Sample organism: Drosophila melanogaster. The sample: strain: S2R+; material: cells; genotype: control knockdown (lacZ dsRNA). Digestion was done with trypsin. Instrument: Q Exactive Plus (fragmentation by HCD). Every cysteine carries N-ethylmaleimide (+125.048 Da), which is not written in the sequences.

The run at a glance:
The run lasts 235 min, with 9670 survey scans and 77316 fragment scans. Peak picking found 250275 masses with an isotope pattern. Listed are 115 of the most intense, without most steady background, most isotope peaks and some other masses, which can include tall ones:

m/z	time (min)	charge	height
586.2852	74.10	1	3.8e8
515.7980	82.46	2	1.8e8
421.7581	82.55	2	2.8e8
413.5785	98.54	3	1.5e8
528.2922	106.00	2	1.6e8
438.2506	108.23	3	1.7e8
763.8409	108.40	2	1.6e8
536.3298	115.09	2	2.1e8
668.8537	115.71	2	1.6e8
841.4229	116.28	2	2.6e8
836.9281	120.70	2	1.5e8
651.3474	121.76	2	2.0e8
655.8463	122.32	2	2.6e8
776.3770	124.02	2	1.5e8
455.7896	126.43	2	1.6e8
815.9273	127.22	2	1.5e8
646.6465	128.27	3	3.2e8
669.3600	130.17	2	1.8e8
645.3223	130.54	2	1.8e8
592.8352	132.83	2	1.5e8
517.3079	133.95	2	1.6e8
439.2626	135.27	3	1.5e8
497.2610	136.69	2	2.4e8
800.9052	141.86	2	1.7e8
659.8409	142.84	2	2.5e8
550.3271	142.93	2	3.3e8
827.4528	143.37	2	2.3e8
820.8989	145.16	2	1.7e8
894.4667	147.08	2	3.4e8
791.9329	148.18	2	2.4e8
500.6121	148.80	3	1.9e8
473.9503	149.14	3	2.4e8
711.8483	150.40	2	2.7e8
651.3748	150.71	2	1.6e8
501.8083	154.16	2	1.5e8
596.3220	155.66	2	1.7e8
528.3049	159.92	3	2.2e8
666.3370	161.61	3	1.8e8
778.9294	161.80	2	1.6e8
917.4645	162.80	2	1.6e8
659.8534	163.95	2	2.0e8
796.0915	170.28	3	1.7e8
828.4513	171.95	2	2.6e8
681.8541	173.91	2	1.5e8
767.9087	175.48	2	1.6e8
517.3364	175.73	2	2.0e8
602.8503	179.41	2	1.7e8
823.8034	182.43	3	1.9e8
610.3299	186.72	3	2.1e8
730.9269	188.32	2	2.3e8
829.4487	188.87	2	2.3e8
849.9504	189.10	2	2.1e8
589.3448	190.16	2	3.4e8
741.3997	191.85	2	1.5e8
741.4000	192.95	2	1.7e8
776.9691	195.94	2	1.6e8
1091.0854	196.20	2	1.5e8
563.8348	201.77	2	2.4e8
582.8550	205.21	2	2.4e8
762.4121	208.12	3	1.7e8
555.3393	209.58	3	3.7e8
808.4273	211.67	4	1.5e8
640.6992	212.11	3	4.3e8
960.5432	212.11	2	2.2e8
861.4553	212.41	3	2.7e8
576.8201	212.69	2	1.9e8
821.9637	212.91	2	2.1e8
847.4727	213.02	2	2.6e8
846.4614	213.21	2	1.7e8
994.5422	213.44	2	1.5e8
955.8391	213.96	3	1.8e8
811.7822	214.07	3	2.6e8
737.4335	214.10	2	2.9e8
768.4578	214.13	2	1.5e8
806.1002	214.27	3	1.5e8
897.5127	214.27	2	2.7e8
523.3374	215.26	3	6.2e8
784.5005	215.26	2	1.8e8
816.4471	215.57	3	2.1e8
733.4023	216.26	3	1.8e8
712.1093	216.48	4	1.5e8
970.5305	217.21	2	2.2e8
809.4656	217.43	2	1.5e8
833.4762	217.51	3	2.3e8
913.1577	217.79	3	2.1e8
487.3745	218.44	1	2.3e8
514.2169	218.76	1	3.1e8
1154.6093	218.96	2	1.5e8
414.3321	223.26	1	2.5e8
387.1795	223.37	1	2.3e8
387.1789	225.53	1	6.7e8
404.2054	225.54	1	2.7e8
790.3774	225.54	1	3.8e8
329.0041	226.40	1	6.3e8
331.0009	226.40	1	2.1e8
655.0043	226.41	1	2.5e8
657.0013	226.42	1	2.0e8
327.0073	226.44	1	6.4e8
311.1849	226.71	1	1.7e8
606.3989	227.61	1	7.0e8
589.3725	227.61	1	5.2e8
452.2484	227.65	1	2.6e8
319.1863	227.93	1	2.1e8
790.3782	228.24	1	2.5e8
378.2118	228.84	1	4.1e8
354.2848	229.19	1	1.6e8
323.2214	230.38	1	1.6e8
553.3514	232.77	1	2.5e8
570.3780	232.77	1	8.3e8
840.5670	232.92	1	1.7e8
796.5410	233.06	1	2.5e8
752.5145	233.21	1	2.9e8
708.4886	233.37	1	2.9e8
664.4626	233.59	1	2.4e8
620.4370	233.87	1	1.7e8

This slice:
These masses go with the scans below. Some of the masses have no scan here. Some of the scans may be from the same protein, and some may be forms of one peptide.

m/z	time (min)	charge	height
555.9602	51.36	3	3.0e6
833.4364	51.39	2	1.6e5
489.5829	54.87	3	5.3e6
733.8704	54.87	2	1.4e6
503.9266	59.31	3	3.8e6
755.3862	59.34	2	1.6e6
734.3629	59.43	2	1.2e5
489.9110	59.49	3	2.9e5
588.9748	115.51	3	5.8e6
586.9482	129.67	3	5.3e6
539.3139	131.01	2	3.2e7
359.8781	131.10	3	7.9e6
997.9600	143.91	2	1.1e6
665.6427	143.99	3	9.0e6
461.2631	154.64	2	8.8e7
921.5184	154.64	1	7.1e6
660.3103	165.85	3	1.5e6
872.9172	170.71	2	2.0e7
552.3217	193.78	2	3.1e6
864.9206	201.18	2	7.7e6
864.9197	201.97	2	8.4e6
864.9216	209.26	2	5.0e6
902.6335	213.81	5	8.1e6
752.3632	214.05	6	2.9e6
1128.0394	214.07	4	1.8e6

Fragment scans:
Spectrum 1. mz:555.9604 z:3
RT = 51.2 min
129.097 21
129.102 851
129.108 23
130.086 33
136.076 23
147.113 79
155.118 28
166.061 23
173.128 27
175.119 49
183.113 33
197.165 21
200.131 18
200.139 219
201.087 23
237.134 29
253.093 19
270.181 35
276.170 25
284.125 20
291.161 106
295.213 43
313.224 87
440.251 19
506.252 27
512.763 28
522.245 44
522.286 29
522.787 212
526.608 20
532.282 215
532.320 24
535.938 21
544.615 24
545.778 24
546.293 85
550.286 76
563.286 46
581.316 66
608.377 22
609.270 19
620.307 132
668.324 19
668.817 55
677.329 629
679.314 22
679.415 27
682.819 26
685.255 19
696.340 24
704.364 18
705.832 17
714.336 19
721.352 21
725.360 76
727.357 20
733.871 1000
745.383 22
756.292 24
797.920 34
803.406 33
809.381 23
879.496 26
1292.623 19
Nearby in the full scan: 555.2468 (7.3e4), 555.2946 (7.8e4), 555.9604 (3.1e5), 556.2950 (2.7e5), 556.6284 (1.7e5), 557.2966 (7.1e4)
Labelled peaks: y1 at 175.12; y4 at 581.32; y4^2 at 291.16; y5 at 696.34; y8^2 at 512.76; y9^2 at 563.29; y10^2 at 620.31; y11^2 at 677.33; y12^2 at 733.87; y13^2 at 797.92; y13^3 at 532.28; b2 at 200.14; b3 at 313.22; b12^2 at 668.32; y5-17 at 679.31; y11-17^2 at 668.82; y12-17^2 at 725.36; b2-17 at 183.11; b3-18 at 295.21; parent-17^3 at 550.29; imm(Y) at 136.08
Peptide matches:
- AKINNTTNLDYSRR | almost certain
From: Protein argonaute-2 (AGO2, Q9VUQ5)

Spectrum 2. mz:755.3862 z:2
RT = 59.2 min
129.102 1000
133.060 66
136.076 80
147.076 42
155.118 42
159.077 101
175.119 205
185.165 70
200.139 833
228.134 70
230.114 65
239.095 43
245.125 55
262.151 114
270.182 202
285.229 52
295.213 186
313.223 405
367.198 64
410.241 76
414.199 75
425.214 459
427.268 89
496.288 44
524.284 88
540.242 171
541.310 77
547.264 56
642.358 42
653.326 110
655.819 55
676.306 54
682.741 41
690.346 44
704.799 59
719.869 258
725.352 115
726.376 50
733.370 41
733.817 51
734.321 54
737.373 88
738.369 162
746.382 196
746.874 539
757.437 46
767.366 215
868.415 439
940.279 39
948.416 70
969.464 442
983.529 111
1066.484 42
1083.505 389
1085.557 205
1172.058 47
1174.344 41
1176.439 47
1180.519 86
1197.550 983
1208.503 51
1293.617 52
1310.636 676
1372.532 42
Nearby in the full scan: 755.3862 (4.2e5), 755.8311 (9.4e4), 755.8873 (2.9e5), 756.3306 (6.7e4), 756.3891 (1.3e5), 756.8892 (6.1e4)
Compared with scan 1, the neutral mass is about 156.10 Da lighter. Recurring here: scan 1's b2, b3 and y1. Moved by the same mass, divided by the ion's charge: that scan's y4 to 425.21 (y3 here), y5 to 540.24 (y4 here), y12^2 to 655.82 (y11^2 here), y13^2 to 719.87 (y12^2 here).
Labelled peaks: y1 at 175.12; y2 at 262.15; y3 at 425.21; y4 at 540.24; y5 at 653.33; y6 at 767.37; y7 at 868.42; y8 at 969.46; y9 at 1083.51; y10 at 1197.55; y11 at 1310.64; y11^2 at 655.82; y12^2 at 719.87; b2 at 200.14; b3 at 313.22; b4 at 427.27; b5 at 541.31; b6 at 642.36; b10 at 1085.56; y2-17 at 245.13; y9-17 at 1066.48; y10-17 at 1180.52; y11-17 at 1293.62; b3-18 at 295.21; b4-17 at 410.24; b5-17 at 524.28; b7-17 at 726.38; a3 at 285.23; parent-18^2 at 746.38; parent-17^2 at 746.87; IN internal at 228.13; imm(Y) at 136.08
Peptide matches:
- AKINNTTNLDYSR | almost certain
From: Protein argonaute-2 (AGO2, Q9VUQ5)

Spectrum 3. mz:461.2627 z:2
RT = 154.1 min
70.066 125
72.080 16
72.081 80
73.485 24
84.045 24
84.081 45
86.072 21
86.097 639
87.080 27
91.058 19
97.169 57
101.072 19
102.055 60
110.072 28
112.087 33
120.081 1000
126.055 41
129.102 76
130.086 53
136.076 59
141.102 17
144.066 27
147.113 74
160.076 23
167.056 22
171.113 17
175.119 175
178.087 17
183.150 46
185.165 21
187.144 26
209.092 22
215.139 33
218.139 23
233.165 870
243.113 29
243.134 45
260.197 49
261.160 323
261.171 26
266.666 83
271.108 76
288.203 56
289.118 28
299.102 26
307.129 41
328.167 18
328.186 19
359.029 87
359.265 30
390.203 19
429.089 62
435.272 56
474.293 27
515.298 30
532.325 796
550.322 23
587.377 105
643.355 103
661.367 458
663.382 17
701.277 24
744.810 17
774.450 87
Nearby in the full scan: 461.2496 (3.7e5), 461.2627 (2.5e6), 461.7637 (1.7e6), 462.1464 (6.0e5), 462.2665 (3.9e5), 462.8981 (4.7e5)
Labelled peaks: y1 at 175.12; y2 at 288.20; y3 at 435.27; y4 at 532.33; y4^2 at 266.67; y5 at 661.37; y6 at 774.45; b2 at 261.16; b3 at 390.20; y4-17 at 515.30; y5-18 at 643.36; a2 at 233.17; LE-28 internal at 215.14; LE internal at 243.13; imm(P) at 70.07; imm(E-18) at 84.05; imm(L/I) at 86.10; imm(E) at 102.06; imm(R-17) at 112.09; imm(F) at 120.08
Peptide matches:
- FLEPFLR | almost certain
From: Protein argonaute-2 (AGO2, Q9VUQ5)

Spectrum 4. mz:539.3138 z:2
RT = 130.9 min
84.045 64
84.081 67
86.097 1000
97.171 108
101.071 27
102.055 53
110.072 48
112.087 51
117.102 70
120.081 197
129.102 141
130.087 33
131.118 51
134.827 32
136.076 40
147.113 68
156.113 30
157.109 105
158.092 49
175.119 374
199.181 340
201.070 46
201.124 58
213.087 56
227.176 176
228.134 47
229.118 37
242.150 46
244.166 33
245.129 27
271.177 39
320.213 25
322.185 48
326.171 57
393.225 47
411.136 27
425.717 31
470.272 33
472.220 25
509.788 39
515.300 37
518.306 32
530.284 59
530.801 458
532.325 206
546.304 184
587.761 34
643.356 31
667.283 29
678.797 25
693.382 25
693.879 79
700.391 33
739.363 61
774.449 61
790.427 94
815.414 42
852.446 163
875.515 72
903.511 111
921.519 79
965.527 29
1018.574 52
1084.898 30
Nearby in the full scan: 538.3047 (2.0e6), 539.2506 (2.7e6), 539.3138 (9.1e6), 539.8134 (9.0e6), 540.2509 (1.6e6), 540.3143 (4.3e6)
Against scan 3, the neutral mass is about 156.10 Da heavier. The peaks in common include that scan's y1, y4 and y6. Moved by the same mass: scan 3's b3 to 546.30 (b4 here).
Labelled peaks: y1 at 175.12; y4 at 532.33; y6 at 774.45; y7 at 921.52; b4 at 546.30; b5 at 643.36; b5^2 at 322.19; b6 at 790.43; b7 at 903.51; y1-18 at 157.11; y1-17 at 158.09; y2-17 at 271.18; y4-17 at 515.30; a4 at 518.31; a7 at 875.52; parent-17^2 at 530.80; PF internal at 245.13; imm(E-18) at 84.05; imm(L/I) at 86.10; imm(E) at 102.06; imm(R-17) at 112.09; imm(F) at 120.08
Peptide matches:
- RFLEPFLR | almost certain
From: Protein argonaute-2 (AGO2, Q9VUQ5)

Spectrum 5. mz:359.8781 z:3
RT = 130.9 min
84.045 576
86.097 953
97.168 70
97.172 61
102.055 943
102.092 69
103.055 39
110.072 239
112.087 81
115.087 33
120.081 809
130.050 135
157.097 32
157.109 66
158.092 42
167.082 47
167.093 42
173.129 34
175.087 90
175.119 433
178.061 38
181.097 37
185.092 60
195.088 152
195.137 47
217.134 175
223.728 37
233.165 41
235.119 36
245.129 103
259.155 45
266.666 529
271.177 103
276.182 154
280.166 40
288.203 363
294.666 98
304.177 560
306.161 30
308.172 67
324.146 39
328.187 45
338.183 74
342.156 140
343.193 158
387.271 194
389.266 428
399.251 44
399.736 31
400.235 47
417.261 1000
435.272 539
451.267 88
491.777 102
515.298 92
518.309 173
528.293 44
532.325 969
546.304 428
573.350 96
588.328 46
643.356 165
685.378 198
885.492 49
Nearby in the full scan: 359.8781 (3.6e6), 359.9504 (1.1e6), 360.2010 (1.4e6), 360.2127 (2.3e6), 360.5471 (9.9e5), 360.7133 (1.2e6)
Same neutral mass as scan 4, in a different charge state and at about the same time. The peaks in common include scan 4's b4, b5, y1 and y4.
Labelled peaks: y1 at 175.12; y2 at 288.20; y3 at 435.27; y4 at 532.33; y4^2 at 266.67; b2 at 304.18; b3 at 417.26; b4 at 546.30; b5 at 643.36; y1-18 at 157.11; y1-17 at 158.09; y2-17 at 271.18; y4-17 at 515.30; b3-18 at 399.25; b3-17 at 400.24; b4-18 at 528.29; b7-18 at 885.49; a2 at 276.18; a3 at 389.27; a4 at 518.31; PF-28 internal at 217.13; PF internal at 245.13; imm(E-18) at 84.05; imm(L/I) at 86.10; imm(E) at 102.06; imm(R-17) at 112.09; imm(F) at 120.08
Peptide matches:
- RFLEPFLR | almost certain
From: Protein argonaute-2 (AGO2, Q9VUQ5)
Probably co-isolated: FGHLPSLPHIYR (4+, m/z 359.95): y2 at 338.18; b3 at 342.16; y3 at 451.27; y4 at 588.33; y5 at 685.38

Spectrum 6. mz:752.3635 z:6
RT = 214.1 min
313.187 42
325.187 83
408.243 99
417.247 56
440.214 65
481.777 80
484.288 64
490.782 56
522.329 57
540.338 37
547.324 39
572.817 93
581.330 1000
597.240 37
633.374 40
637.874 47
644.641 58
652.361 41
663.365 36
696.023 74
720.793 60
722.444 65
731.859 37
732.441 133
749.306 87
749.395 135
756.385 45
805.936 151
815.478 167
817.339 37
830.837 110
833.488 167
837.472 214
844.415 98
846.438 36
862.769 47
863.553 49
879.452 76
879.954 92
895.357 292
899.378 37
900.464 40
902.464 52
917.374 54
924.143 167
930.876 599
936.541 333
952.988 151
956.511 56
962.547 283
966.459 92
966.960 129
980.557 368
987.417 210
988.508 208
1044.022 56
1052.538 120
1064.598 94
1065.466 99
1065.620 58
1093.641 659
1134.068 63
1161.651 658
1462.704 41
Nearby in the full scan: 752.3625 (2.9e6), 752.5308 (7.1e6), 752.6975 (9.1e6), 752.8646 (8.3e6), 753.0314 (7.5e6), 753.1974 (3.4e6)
Labelled peaks: y4 at 484.29; y11^2 at 663.37; y13^2 at 749.40; y14^2 at 805.94; y15^2 at 879.45; y16^2 at 952.99; y17^2 at 988.51; y18^2 at 1052.54; y19^2 at 1134.07; y19^3 at 756.39; b12^2 at 720.79; b13^2 at 749.31; b14^2 at 830.84; b15^2 at 895.36; b15^3 at 597.24; b16^2 at 930.88; b17^2 at 987.42; b19^2 at 1065.47; y17-64^2 at 956.51; y18-17^2 at 1044.02; y15^2 M+1 at 879.95
Peptide matches:
- M(+15.99)SDPNNRHELDDGYEALVGLYQAFM(+15.99)LGDRPFLNVDISHK | highly likely
From: Protein argonaute-2 (AGO2, Q9VUQ5)

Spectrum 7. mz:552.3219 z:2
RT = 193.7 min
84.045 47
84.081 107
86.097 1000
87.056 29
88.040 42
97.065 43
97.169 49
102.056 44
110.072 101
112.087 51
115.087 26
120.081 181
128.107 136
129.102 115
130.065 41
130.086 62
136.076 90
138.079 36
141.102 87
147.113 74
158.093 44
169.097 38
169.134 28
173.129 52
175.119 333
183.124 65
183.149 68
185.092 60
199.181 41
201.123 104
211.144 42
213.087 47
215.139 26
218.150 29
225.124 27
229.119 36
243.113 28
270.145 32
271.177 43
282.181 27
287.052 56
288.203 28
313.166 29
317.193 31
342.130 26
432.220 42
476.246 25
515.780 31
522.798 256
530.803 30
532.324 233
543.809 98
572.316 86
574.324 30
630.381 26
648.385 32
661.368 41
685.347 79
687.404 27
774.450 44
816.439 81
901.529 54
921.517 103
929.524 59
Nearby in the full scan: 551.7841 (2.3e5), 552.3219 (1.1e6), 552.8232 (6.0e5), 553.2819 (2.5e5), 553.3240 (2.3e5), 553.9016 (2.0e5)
Compared with scan 4, the neutral mass is about 26.02 Da heavier. The peaks in common include scan 4's y1, y4, y6 and y7. Shifted by that mass: that scan's b4 to 572.32, b6 to 816.44, b7 to 929.52.
Labelled peaks: y1 at 175.12; y2 at 288.20; y4 at 532.32; y5 at 661.37; y6 at 774.45; y7 at 921.52; b1 at 183.12; b4 at 572.32; b6 at 816.44; b7 at 929.52; y1-17 at 158.09; y2-17 at 271.18; b2-17 at 313.17; a7 at 901.53; parent-17^2 at 543.81; imm(E-18) at 84.05; imm(L/I) at 86.10; imm(E) at 102.06; imm(R-17) at 112.09; imm(F) at 120.08
Peptide matches:
- (+26.02)-RFLEPFLR | highly likely
From: Protein argonaute-2 (AGO2, Q9VUQ5)

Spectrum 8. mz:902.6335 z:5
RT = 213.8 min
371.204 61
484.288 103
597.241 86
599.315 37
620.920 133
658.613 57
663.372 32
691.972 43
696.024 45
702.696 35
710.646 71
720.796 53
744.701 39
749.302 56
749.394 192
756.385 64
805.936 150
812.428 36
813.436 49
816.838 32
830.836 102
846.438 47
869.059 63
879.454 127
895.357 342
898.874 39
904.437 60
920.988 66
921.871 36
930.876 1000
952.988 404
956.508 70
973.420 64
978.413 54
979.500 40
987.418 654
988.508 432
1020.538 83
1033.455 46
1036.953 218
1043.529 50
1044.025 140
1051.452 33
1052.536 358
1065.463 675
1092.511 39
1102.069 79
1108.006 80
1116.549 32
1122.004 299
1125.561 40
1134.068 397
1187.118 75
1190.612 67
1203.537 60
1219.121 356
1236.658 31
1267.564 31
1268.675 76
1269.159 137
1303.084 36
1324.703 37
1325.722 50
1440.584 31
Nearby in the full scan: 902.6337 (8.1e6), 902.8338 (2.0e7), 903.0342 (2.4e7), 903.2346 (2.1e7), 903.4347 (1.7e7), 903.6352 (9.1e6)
Same neutral mass as scan 6, at another charge and at about the same time. Recurring here: that scan's y13^2, y14^2, y15^2, y16^2, y17^2, y18^2, y19^2 and y19^3.
Labelled peaks: y3 at 371.20; y4 at 484.29; y5 at 599.32; y7 at 812.43; y11 at 1325.72; y11^2 at 663.37; y13^2 at 749.39; y14^2 at 805.94; y15^2 at 879.45; y16^2 at 952.99; y17^2 at 988.51; y18^2 at 1052.54; y19^2 at 1134.07; y19^3 at 756.39; y20^2 at 1190.61; y21^2 at 1219.12; b12 at 1440.58; b12^2 at 720.80; b13^2 at 749.30; b14^2 at 830.84; b15^2 at 895.36; b15^3 at 597.24; b16^2 at 930.88; b16^3 at 620.92; b17^2 at 987.42; b17^3 at 658.61; b18^2 at 1036.95; b19^2 at 1065.46; b19^3 at 710.65; b20^2 at 1122.00; b21^2 at 1203.54; b22^2 at 1267.56; b23^2 at 1303.08; b23^3 at 869.06; y16-64^2 at 920.99; y17-64^2 at 956.51; y17-18^2 at 979.50; y18-64^2 at 1020.54; y18-18^2 at 1043.53; y18-17^2 at 1044.03; y19-64^2 at 1102.07; y19-17^2 at 1125.56; y21-64^2 at 1187.12; b16-18^2 at 921.87; b17-18^2 at 978.41
Peptide matches:
- M(+15.99)SDPNNRHELDDGYEALVGLYQAFM(+15.99)LGDRPFLNVDISHK | almost certain
From: Protein argonaute-2 (AGO2, Q9VUQ5)

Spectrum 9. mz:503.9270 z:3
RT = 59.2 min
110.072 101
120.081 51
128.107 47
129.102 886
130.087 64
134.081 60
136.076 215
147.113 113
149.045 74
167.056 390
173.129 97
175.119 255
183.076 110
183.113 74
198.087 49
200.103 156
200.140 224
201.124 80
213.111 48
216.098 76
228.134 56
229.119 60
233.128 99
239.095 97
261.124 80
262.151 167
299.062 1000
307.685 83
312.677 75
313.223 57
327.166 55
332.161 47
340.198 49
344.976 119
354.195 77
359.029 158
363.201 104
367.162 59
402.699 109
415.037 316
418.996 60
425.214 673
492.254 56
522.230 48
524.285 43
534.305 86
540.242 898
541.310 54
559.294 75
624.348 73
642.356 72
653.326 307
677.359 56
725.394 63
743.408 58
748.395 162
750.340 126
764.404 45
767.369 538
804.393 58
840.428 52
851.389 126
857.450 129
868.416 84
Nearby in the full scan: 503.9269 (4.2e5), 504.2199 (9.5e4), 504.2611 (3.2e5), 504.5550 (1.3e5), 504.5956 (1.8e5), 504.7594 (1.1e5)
The same neutral mass as scan 2, at another charge and at about the same time. Shared peaks include that scan's b6, y1, y2, y3, y4, y5, y6 and y7.
Labelled peaks: y1 at 175.12; y2 at 262.15; y3 at 425.21; y3^2 at 213.11; y4 at 540.24; y5 at 653.33; y5^2 at 327.17; y6 at 767.37; y7 at 868.42; b2 at 200.14; b3 at 313.22; b5 at 541.31; b6 at 642.36; b7 at 743.41; b8 at 857.45; y4-18 at 522.23; y6-17 at 750.34; y7-17 at 851.39; b2-17 at 183.11; b5-17 at 524.29; b6-18 at 624.35; b6-18^2 at 312.68; b7-18 at 725.39; b7-18^2 at 363.20; b8-17 at 840.43; NT-18 internal at 198.09; LD-28 internal at 201.12; NT internal at 216.10; IN internal at 228.13; LD internal at 229.12; imm(Y) at 136.08
Peptide matches:
- AKINNTTNLDYSR | almost certain
From: Protein argonaute-2 (AGO2, Q9VUQ5)

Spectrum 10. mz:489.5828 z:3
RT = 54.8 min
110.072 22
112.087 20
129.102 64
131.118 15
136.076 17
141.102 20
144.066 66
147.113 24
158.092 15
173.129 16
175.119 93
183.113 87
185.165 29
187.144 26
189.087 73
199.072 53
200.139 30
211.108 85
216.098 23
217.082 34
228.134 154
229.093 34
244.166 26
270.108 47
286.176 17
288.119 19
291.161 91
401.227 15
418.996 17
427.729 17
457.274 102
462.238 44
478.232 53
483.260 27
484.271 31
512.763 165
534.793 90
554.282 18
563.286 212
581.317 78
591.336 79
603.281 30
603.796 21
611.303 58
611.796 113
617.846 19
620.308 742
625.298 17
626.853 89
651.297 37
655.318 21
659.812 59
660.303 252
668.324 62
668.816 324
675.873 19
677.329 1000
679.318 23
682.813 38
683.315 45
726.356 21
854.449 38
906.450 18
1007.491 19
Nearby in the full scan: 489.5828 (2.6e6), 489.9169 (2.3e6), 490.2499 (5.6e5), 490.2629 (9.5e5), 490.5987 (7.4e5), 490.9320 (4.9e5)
Against scan 1, the neutral mass is about 199.13 Da lighter. Recurring here: that scan's y1, y4, y4^2, y8^2, y9^2, y10^2 and y11^2.
Labelled peaks: y1 at 175.12; y4 at 581.32; y4^2 at 291.16; y7^2 at 462.24; y8^2 at 512.76; y9^2 at 563.29; y10^2 at 620.31; y11^2 at 677.33; b2 at 228.13; y1-17 at 158.09; y3-17 at 401.23; y5-17 at 679.32; y7-17 at 906.45; y8-17 at 1007.49; y9-18^2 at 554.28; y10-18^2 at 611.30; y10-17^2 at 611.80; y11-18^2 at 668.32; y11-17^2 at 668.82; b2-17 at 211.11; a2 at 200.14; NT internal at 216.10; NN internal at 229.09; imm(R-17) at 112.09; imm(Y) at 136.08
Peptide matches:
- INNTTNLDYSRR | almost certain
From: Protein argonaute-2 (AGO2, Q9VUQ5)

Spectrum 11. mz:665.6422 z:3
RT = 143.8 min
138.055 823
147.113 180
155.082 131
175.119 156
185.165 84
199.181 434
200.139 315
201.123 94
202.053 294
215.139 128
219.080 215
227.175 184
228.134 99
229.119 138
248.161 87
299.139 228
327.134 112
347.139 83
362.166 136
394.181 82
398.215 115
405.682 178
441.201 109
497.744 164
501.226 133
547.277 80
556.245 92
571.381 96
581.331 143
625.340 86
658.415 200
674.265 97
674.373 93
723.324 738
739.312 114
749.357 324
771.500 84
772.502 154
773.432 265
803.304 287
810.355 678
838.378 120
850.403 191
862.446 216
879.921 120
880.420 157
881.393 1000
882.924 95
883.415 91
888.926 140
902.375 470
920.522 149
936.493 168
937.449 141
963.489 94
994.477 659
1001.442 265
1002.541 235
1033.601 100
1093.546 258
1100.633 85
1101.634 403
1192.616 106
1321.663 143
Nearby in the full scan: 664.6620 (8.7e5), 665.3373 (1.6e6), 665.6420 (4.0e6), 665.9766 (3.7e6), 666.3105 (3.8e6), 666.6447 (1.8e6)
Labelled peaks: y1 at 147.11; y3 at 398.22; y5 at 723.32; y5^2 at 362.17; y6 at 810.36; y6^2 at 405.68; y7 at 881.39; y7^2 at 441.20; y8 at 994.48; y8^2 at 497.74; y9 at 1093.55; y9^2 at 547.28; y10 at 1192.62; y11 at 1321.66; y14^2 at 888.93; b2 at 219.08; b3 at 347.14; b5 at 674.27; b6 at 803.30; b7 at 902.38; b8 at 1001.44; y14-18^2 at 879.92; b2-64 at 155.08; b6-64 at 739.31; b7-64 at 838.38; b8-64 at 937.45; VE-28 internal at 201.12; VE internal at 229.12; CVEV internal at 556.25; y14-18^2 M+1 at 880.42
Peptide matches:
- AM(+15.99)QCVEVVLASPCHNK | almost certain
From: Protein argonaute-2 (AGO2, Q9VUQ5)

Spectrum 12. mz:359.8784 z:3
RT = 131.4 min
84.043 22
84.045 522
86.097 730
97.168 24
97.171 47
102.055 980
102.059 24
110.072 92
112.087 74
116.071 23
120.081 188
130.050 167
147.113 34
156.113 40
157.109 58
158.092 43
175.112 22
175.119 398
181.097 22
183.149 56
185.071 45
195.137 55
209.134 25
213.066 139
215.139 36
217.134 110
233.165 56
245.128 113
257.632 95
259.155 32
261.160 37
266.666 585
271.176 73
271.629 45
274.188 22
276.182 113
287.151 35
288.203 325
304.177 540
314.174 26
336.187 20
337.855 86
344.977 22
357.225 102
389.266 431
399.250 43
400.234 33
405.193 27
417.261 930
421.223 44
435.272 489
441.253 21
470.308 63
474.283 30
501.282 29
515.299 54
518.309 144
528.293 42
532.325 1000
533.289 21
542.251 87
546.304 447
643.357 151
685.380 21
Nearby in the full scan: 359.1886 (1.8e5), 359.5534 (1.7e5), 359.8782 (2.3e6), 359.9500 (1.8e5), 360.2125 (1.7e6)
The same neutral mass as scan 4, at another charge. Recurring here: scan 4's b4, b5, y1 and y4.
Labelled peaks: y1 at 175.12; y2 at 288.20; y3 at 435.27; y4 at 532.33; y4^2 at 266.67; b2 at 304.18; b3 at 417.26; b3^2 at 209.13; b4 at 546.30; b5 at 643.36; y1-18 at 157.11; y1-17 at 158.09; y2-17 at 271.18; y4-17 at 515.30; b2-17 at 287.15; b3-18 at 399.25; b3-17 at 400.23; b4-18 at 528.29; a2 at 276.18; a3 at 389.27; a4 at 518.31; PF-28 internal at 217.13; FL-28 internal at 233.17; PF internal at 245.13; FL internal at 261.16; imm(E-18) at 84.05; imm(L/I) at 86.10; imm(E) at 102.06; imm(R-17) at 112.09; imm(F) at 120.08
Peptide matches:
- RFLEPFLR | almost certain
From: Protein argonaute-2 (AGO2, Q9VUQ5)

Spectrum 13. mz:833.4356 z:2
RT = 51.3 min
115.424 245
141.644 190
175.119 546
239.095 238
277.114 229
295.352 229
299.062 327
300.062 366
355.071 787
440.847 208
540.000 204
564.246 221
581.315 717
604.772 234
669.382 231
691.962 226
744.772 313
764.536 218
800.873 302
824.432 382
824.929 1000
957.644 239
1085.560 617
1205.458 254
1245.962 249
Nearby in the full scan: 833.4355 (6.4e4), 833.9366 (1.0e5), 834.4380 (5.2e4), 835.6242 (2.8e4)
Compared with scan 2, this peptide measures about 156.10 Da heavier. Shared peaks include scan 2's b10 and y1. Shifted by that mass: scan 2's y3 to 581.32 (y4 here).
Labelled peaks: y1 at 175.12; y4 at 581.32; b10 at 1085.56; parent-18^2 at 824.43; parent-17^2 at 824.93
Peptide matches:
- AKINNTTNLDYSRR | about even
From: Protein argonaute-2 (AGO2, Q9VUQ5), if the peptide is right

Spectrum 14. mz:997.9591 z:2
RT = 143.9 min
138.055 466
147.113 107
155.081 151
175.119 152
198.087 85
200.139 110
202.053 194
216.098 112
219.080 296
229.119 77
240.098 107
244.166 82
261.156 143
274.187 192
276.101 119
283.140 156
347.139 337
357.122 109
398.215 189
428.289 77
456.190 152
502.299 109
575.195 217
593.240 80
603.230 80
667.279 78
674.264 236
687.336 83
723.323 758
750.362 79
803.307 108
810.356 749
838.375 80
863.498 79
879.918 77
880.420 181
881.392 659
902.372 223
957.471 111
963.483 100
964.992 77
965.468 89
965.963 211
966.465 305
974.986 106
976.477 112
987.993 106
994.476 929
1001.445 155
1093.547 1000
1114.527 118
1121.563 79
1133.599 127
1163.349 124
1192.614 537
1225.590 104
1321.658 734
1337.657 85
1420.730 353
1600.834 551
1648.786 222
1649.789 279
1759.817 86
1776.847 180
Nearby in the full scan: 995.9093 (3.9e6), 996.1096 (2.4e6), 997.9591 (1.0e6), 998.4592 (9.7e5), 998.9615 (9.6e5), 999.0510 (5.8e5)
Same neutral mass as scan 11, at another charge and at about the same time. Shared peaks include scan 11's y3, y5, y6, y7, y8, y9, y10 and y11.
Labelled peaks: y1 at 147.11; y2 at 261.16; y3 at 398.22; y5 at 723.32; y6 at 810.36; y7 at 881.39; y8 at 994.48; y9 at 1093.55; y10 at 1192.61; y11 at 1321.66; y12 at 1420.73; y13 at 1648.79; y14 at 1776.85; b2 at 219.08; b3 at 347.14; b4 at 575.20; b5 at 674.26; b6 at 803.31; b7 at 902.37; b8 at 1001.45; b9 at 1114.53; y14-17 at 1759.82; y14-18^2 at 879.92; b2-64 at 155.08; b3-64 at 283.14; b7-64 at 838.38; b10-64 at 1121.56; parent-64^2 at 965.96; VE internal at 229.12; M(+15.99)Q internal at 276.10; QC internal at 357.12; QCV internal at 456.19; M(+15.99)QCV internal at 603.23; parent-64^2 M+1 at 966.47; y13 M+1 at 1649.79
Peptide matches:
- AM(+15.99)QCVEVVLASPCHNK | almost certain
From: Protein argonaute-2 (AGO2, Q9VUQ5)

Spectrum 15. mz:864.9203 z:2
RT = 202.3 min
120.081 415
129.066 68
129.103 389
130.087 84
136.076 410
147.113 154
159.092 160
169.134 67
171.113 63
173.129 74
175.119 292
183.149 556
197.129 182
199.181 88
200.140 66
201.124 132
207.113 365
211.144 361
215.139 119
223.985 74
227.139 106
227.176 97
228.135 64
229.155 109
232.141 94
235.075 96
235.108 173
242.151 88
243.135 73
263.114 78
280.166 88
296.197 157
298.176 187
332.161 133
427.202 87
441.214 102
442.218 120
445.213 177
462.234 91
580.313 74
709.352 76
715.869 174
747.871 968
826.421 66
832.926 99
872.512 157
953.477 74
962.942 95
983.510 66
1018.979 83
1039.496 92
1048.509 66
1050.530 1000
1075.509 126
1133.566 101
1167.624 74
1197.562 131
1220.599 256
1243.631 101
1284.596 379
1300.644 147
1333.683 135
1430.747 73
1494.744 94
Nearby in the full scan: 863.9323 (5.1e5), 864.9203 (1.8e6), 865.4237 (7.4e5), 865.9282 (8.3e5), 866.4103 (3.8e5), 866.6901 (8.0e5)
Labelled peaks: y1 at 175.12; y4 at 580.31; y5 at 709.35; y7 at 953.48; y8 at 1050.53; y9 at 1197.56; y10 at 1284.60; y12 at 1494.74; y12^2 at 747.87; b2 at 235.11; b3 at 332.16; y9-64 at 1133.57; y10-64 at 1220.60; y11-64 at 1333.68; y12-64^2 at 715.87; a2 at 207.11; parent-64^2 at 832.93; IS-28 internal at 173.13; PI-28 internal at 183.15; IS internal at 201.12; PI internal at 211.14; IE-28 internal at 215.14; SM(+15.99) internal at 235.08; IE internal at 243.14; PIS-18 internal at 280.17; PIS internal at 298.18; PISM(+15.99) internal at 445.21; imm(F) at 120.08; imm(Y) at 136.08
Peptide matches:
- SFPISM(+15.99)PMIEYLER | almost certain
From: Protein argonaute-2 (AGO2, Q9VUQ5)

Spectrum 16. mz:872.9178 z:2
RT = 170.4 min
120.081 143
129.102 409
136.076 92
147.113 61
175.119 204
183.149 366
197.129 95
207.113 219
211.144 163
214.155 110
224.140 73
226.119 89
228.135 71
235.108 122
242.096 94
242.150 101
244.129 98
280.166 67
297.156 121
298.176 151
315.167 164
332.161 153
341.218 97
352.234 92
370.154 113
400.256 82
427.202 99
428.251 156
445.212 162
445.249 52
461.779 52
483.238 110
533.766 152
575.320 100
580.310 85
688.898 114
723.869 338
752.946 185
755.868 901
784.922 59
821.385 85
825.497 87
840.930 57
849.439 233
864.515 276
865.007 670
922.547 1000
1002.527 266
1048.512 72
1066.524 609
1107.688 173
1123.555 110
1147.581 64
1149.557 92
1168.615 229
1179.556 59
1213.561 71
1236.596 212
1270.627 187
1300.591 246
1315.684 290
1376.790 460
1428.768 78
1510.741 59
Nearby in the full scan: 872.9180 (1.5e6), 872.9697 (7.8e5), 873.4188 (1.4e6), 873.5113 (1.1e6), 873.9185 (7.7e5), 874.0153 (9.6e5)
Relative to scan 15, this peptide measures about 16.00 Da heavier. Recurring here: scan 15's b2, b3, y1 and y4. Shifted by that mass, divided by the ion's charge: scan 15's y8 to 1066.52, y9 to 1213.56, y10 to 1300.59, y12 to 1510.74, y12^2 to 755.87.
Labelled peaks: y1 at 175.12; y4 at 580.31; y8 at 1066.52; y8^2 at 533.77; y9 at 1213.56; y10 at 1300.59; y12 at 1510.74; y12^2 at 755.87; b2 at 235.11; b3 at 332.16; b4 at 445.25; y8-64 at 1002.53; y8-18 at 1048.51; y9-64 at 1149.56; y10-64 at 1236.60; y12-64^2 at 723.87; a2 at 207.11; PIS-18 internal at 280.17; PIS internal at 298.18; PISM(+15.99) internal at 445.21; imm(F) at 120.08; imm(Y) at 136.08
Peptide matches:
- SFPISM(+15.99)PM(+15.99)IEYLER | almost certain
From: Protein argonaute-2 (AGO2, Q9VUQ5)

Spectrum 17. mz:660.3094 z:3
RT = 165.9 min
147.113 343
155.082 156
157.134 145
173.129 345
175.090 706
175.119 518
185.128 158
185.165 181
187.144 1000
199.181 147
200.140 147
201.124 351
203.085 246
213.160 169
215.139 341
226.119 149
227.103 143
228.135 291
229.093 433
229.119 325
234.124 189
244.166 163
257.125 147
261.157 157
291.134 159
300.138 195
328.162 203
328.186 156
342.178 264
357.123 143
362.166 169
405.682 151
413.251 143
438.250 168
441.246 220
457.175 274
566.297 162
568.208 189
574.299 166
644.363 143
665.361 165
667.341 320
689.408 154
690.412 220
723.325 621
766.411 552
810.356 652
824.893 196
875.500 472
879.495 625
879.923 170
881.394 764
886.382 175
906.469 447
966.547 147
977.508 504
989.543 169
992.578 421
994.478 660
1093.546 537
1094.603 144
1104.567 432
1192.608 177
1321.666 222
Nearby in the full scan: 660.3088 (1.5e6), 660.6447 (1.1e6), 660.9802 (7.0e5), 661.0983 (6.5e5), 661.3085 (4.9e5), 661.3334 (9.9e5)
Compared with scan 14, this peptide measures about 16.00 Da lighter. The peaks in common include scan 14's y2, y5, y6, y7, y8, y9, y10 and y11. Moved by the same mass: that scan's b2 to 203.09, b7 to 886.38.
Labelled peaks: y1 at 147.11; y2 at 261.16; y5 at 723.33; y5^2 at 362.17; y6 at 810.36; y6^2 at 405.68; y7 at 881.39; y8 at 994.48; y9 at 1093.55; y10 at 1192.61; y11 at 1321.67; y13^2 at 824.89; b2 at 203.09; b7 at 886.38; y14-18^2 at 879.92; a2 at 175.09; VEV internal at 328.19; CVE internal at 457.18
Peptide matches:
- AMQCVEVVLASPCHNK | almost certain
From: Protein argonaute-2 (AGO2, Q9VUQ5)

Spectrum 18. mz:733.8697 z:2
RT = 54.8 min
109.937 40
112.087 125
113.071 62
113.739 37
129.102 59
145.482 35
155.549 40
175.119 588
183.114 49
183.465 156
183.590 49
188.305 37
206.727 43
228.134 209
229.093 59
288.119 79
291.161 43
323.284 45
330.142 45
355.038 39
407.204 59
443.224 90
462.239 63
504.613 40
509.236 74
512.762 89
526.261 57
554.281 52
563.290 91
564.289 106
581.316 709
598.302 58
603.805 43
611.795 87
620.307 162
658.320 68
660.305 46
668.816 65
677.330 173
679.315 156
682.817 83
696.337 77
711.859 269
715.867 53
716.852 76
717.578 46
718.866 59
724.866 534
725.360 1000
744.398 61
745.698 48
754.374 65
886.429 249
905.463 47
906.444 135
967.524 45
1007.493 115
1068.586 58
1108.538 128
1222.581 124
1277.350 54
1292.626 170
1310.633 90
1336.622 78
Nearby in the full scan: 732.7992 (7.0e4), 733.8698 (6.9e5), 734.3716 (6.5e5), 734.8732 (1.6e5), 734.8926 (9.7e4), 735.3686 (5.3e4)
Same neutral mass as scan 10, at another charge and at about the same time. Recurring here: scan 10's b2, y1, y4, y7^2, y8^2, y9^2, y10^2 and y11^2.
Labelled peaks: y1 at 175.12; y4 at 581.32; y5 at 696.34; y7^2 at 462.24; y8^2 at 512.76; y9^2 at 563.29; y10^2 at 620.31; y11^2 at 677.33; b2 at 228.13; b4 at 443.22; b6 at 658.32; b8 at 886.43; b11 at 1292.63; y4-17 at 564.29; y5-17 at 679.32; y7-18 at 905.46; y7-17 at 906.44; y8-17 at 1007.49; y9-17 at 1108.54; y9-18^2 at 554.28; y10-17 at 1222.58; y10-17^2 at 611.80; y11-17 at 1336.62; y11-17^2 at 668.82; b5-18 at 526.26; b7-17 at 754.37; parent-18^2 at 724.87; parent-17^2 at 725.36; NN internal at 229.09; NNT internal at 330.14; YSR internal at 407.20; imm(R-17) at 112.09
Peptide matches:
- INNTTNLDYSRR | almost certain
From: Protein argonaute-2 (AGO2, Q9VUQ5)

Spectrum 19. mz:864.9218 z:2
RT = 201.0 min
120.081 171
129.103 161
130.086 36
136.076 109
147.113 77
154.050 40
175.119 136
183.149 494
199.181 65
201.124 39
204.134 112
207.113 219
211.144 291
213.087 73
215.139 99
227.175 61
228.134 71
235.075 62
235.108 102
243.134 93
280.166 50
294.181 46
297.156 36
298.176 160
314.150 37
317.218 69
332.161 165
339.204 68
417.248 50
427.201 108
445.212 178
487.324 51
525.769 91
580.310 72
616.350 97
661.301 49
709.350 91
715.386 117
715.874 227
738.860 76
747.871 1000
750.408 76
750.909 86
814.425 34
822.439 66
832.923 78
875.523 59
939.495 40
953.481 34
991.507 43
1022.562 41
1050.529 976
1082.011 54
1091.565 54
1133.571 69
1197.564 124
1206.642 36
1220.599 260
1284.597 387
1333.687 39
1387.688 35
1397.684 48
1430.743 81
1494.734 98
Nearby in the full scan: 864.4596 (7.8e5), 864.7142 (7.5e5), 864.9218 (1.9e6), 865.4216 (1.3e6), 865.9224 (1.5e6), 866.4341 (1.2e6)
Same precursor as scan 15. Recurring here: scan 15's y4, y5, y7, y8, y9, y10, y12 and y12^2.
Labelled peaks: y1 at 175.12; y3 at 417.25; y4 at 580.31; y5 at 709.35; y6 at 822.44; y7 at 953.48; y8 at 1050.53; y8^2 at 525.77; y9 at 1197.56; y10 at 1284.60; y11 at 1397.68; y12 at 1494.73; y12^2 at 747.87; b2 at 235.11; b3 at 332.16; y9-64 at 1133.57; y10-64 at 1220.60; y11-64 at 1333.69; y12-64 at 1430.74; y12-64^2 at 715.87; y12-18^2 at 738.86; b3-18 at 314.15; b6-18 at 661.30; a2 at 207.11; parent-64^2 at 832.92; PI-28 internal at 183.15; IS internal at 201.12; PI internal at 211.14; IE-28 internal at 215.14; SM(+15.99) internal at 235.08; IE internal at 243.13; PIS-18 internal at 280.17; PIS internal at 298.18; PISM(+15.99) internal at 445.21; imm(F) at 120.08; imm(Y) at 136.08
Peptide matches:
- SFPISM(+15.99)PMIEYLER | almost certain
From: Protein argonaute-2 (AGO2, Q9VUQ5)

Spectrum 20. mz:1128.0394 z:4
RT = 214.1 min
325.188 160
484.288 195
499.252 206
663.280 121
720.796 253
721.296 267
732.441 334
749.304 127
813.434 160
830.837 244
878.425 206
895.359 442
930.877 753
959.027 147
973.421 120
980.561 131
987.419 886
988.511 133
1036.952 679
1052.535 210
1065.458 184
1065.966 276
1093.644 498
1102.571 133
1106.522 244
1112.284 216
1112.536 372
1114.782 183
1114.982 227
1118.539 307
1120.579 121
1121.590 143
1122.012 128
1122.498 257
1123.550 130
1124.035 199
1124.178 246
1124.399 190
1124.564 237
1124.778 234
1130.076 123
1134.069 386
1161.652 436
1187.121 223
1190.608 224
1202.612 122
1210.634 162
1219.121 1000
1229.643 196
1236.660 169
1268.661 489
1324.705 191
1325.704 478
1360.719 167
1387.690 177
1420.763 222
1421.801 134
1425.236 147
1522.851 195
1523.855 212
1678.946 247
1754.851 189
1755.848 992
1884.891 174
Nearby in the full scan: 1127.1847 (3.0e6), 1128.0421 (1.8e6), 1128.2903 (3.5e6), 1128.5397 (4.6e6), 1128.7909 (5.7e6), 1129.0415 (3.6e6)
The same neutral mass as scan 8, in a different charge state and at about the same time. The peaks in common include scan 8's b19^2, b20^2, y4, y17^2, y18^2, y19^2, y20^2 and y21^2.
Labelled peaks: y4 at 484.29; y17^2 at 988.51; y18^2 at 1052.54; y19^2 at 1134.07; y20^2 at 1190.61; y21^2 at 1219.12; y22^2 at 1268.66; y24^2 at 1360.72; y25^2 at 1425.24; b11^2 at 663.28; b12^2 at 720.80; b13^2 at 749.30; b14^2 at 830.84; b15^2 at 895.36; b16^2 at 930.88; b17^2 at 987.42; b18^2 at 1036.95; b19^2 at 1065.46; b20^2 at 1122.01; y21-64^2 at 1187.12; y22-64^2 at 1236.66; b12^2 M+1 at 721.30; b19^2 M+1 at 1065.97
Peptide matches:
- M(+15.99)SDPNNRHELDDGYEALVGLYQAFM(+15.99)LGDRPFLNVDISHK | highly likely
From: Protein argonaute-2 (AGO2, Q9VUQ5)

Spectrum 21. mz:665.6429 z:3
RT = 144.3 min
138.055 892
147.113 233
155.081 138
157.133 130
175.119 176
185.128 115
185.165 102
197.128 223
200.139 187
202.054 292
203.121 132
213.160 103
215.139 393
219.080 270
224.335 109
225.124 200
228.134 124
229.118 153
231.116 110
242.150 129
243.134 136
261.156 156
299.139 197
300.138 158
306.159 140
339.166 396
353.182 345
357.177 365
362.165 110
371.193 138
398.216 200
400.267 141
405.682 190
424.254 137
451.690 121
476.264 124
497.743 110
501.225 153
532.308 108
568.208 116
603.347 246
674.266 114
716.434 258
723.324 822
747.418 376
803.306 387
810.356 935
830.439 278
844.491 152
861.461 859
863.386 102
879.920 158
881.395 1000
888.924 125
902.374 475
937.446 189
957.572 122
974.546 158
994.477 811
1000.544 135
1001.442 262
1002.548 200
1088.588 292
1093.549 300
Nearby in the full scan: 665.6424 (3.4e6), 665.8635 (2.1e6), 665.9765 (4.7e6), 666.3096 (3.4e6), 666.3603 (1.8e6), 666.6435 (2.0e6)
Same precursor as scan 11 and at about the same time. Recurring here: that scan's y5^2, y6, y6^2, y7, y8, y8^2, y9 and y14^2.
Labelled peaks: y1 at 147.11; y2 at 261.16; y3 at 398.22; y5 at 723.32; y5^2 at 362.17; y6 at 810.36; y6^2 at 405.68; y7 at 881.40; y8 at 994.48; y8^2 at 497.74; y9 at 1093.55; y14^2 at 888.92; b2 at 219.08; b5 at 674.27; b6 at 803.31; b7 at 902.37; b8 at 1001.44; y7-18 at 863.39; y14-18^2 at 879.92; b2-64 at 155.08; b8-64 at 937.45; LA-28 internal at 157.13; LA internal at 185.13; VL-28 internal at 185.17; VL internal at 213.16; VE internal at 229.12
Peptide matches:
- AM(+15.99)QCVEVVLASPCHNK | almost certain
From: Protein argonaute-2 (AGO2, Q9VUQ5)

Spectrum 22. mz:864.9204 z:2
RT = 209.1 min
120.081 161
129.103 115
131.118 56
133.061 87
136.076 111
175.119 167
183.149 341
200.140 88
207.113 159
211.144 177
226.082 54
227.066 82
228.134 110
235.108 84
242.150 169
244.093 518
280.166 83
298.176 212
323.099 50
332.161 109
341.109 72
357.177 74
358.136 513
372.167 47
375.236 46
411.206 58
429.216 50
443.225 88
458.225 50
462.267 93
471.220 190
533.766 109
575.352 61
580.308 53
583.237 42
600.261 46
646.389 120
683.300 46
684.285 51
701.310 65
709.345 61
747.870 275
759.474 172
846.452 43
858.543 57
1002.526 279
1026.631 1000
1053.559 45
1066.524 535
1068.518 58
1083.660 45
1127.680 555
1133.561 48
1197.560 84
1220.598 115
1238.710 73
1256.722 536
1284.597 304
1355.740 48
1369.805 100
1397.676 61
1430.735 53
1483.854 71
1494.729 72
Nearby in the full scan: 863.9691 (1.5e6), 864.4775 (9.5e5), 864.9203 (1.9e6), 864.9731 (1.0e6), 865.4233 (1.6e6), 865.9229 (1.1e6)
Same precursor as scan 15, but 7 min later. A modification may sit on another residue here, which would move the fragments between the two sites. The peaks in common include scan 15's b3, y1, y4, y5, y9, y10, y12 and y12^2.
Labelled peaks: y1 at 175.12; y4 at 580.31; y5 at 709.35; y8 at 1066.52; y8^2 at 533.77; y9 at 1197.56; y10 at 1284.60; y11 at 1397.68; y12 at 1494.73; y12^2 at 747.87; b2 at 235.11; b3 at 332.16; y8-64 at 1002.53; y9-64 at 1133.56; y10-64 at 1220.60; y12-64 at 1430.74; a2 at 207.11; PIS-18 internal at 280.17; PIS internal at 298.18; PISM internal at 429.22; imm(F) at 120.08; imm(Y) at 136.08
Peptide matches:
- SFPISMPM(+15.99)IEYLER | almost certain
From: Protein argonaute-2 (AGO2, Q9VUQ5)

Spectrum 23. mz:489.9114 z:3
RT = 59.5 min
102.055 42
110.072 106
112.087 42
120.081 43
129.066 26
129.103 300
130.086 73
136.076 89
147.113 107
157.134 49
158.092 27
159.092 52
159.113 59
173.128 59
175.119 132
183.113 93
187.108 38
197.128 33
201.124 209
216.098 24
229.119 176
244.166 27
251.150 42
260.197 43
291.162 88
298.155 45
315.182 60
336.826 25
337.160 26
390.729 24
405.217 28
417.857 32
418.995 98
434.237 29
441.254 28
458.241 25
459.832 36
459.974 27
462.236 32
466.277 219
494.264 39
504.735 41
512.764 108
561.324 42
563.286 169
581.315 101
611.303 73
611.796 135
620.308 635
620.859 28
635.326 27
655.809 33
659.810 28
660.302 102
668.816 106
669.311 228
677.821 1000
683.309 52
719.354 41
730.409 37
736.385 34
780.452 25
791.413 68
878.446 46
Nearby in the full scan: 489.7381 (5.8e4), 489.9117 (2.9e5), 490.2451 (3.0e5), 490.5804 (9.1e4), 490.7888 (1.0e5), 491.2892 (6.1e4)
Compared with scan 10, the neutral mass is about 0.99 Da heavier. The peaks in common include scan 10's y1, y4, y4^2, y7^2, y8^2, y9^2 and y10^2. Moved by the same mass, divided by the ion's charge: scan 10's b2 to 229.12, y11^2 to 677.82.
Labelled peaks: y1 at 175.12; y4 at 581.32; y4^2 at 291.16; y6^2 at 405.22; y7^2 at 462.24; y8^2 at 512.76; y9^2 at 563.29; y10^2 at 620.31; y11^2 at 677.82; b2 at 229.12; y1-17 at 158.09; y6-18 at 791.41; y10-18^2 at 611.30; y10-17^2 at 611.80; y11-18^2 at 668.82; y11-17^2 at 669.31; a2 at 201.12; NT internal at 216.10; imm(R-17) at 112.09; imm(Y) at 136.08
Peptide matches:
- IN(+0.98)NTTNLDYSRR | almost certain
From: Protein argonaute-2 (AGO2, Q9VUQ5)

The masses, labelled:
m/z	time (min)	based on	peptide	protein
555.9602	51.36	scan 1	AKINNTTNLDYSRR	AGO2
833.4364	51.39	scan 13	AKINNTTNLDYSRR (uncertain)	AGO2, if the peptide is right
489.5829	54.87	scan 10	INNTTNLDYSRR	AGO2
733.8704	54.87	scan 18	INNTTNLDYSRR	AGO2
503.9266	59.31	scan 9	AKINNTTNLDYSR	AGO2
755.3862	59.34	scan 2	AKINNTTNLDYSR	AGO2
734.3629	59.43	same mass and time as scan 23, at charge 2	IN(+0.98)NTTNLDYSRR	AGO2
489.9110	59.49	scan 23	IN(+0.98)NTTNLDYSRR	AGO2
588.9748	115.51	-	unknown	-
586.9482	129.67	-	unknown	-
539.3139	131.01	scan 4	RFLEPFLR	AGO2
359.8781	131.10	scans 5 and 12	RFLEPFLR	AGO2
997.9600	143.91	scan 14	AM(+15.99)QCVEVVLASPCHNK	AGO2
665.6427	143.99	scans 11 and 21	AM(+15.99)QCVEVVLASPCHNK	AGO2
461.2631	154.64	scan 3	FLEPFLR	AGO2
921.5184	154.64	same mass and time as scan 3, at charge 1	FLEPFLR	AGO2
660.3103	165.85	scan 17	AMQCVEVVLASPCHNK	AGO2
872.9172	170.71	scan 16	SFPISM(+15.99)PM(+15.99)IEYLER	AGO2
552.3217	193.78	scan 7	(+26.02)-RFLEPFLR	AGO2
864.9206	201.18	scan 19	SFPISM(+15.99)PMIEYLER	AGO2
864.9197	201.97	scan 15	SFPISM(+15.99)PMIEYLER	AGO2
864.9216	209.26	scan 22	SFPISMPM(+15.99)IEYLER	AGO2
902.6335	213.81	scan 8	M(+15.99)SDPNNRHELDDGYEALVGLYQAFM(+15.99)LGDRPFLNVDISHK	AGO2
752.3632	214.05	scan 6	M(+15.99)SDPNNRHELDDGYEALVGLYQAFM(+15.99)LGDRPFLNVDISHK	AGO2
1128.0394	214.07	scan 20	M(+15.99)SDPNNRHELDDGYEALVGLYQAFM(+15.99)LGDRPFLNVDISHK	AGO2

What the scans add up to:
- Scans 1, 2, 3, 4, 5, 6, 7, 8, 9, 10, 11, 12, 14, 15, 16, 17, 18, 19, 20, 21, 22 and 23: 8 peptides of Protein argonaute-2 (AGO2, Q9VUQ5). These scans cover residues 532-547, 558-610 and 615-635 of its 1214 residues. Scan 13 may belong here too.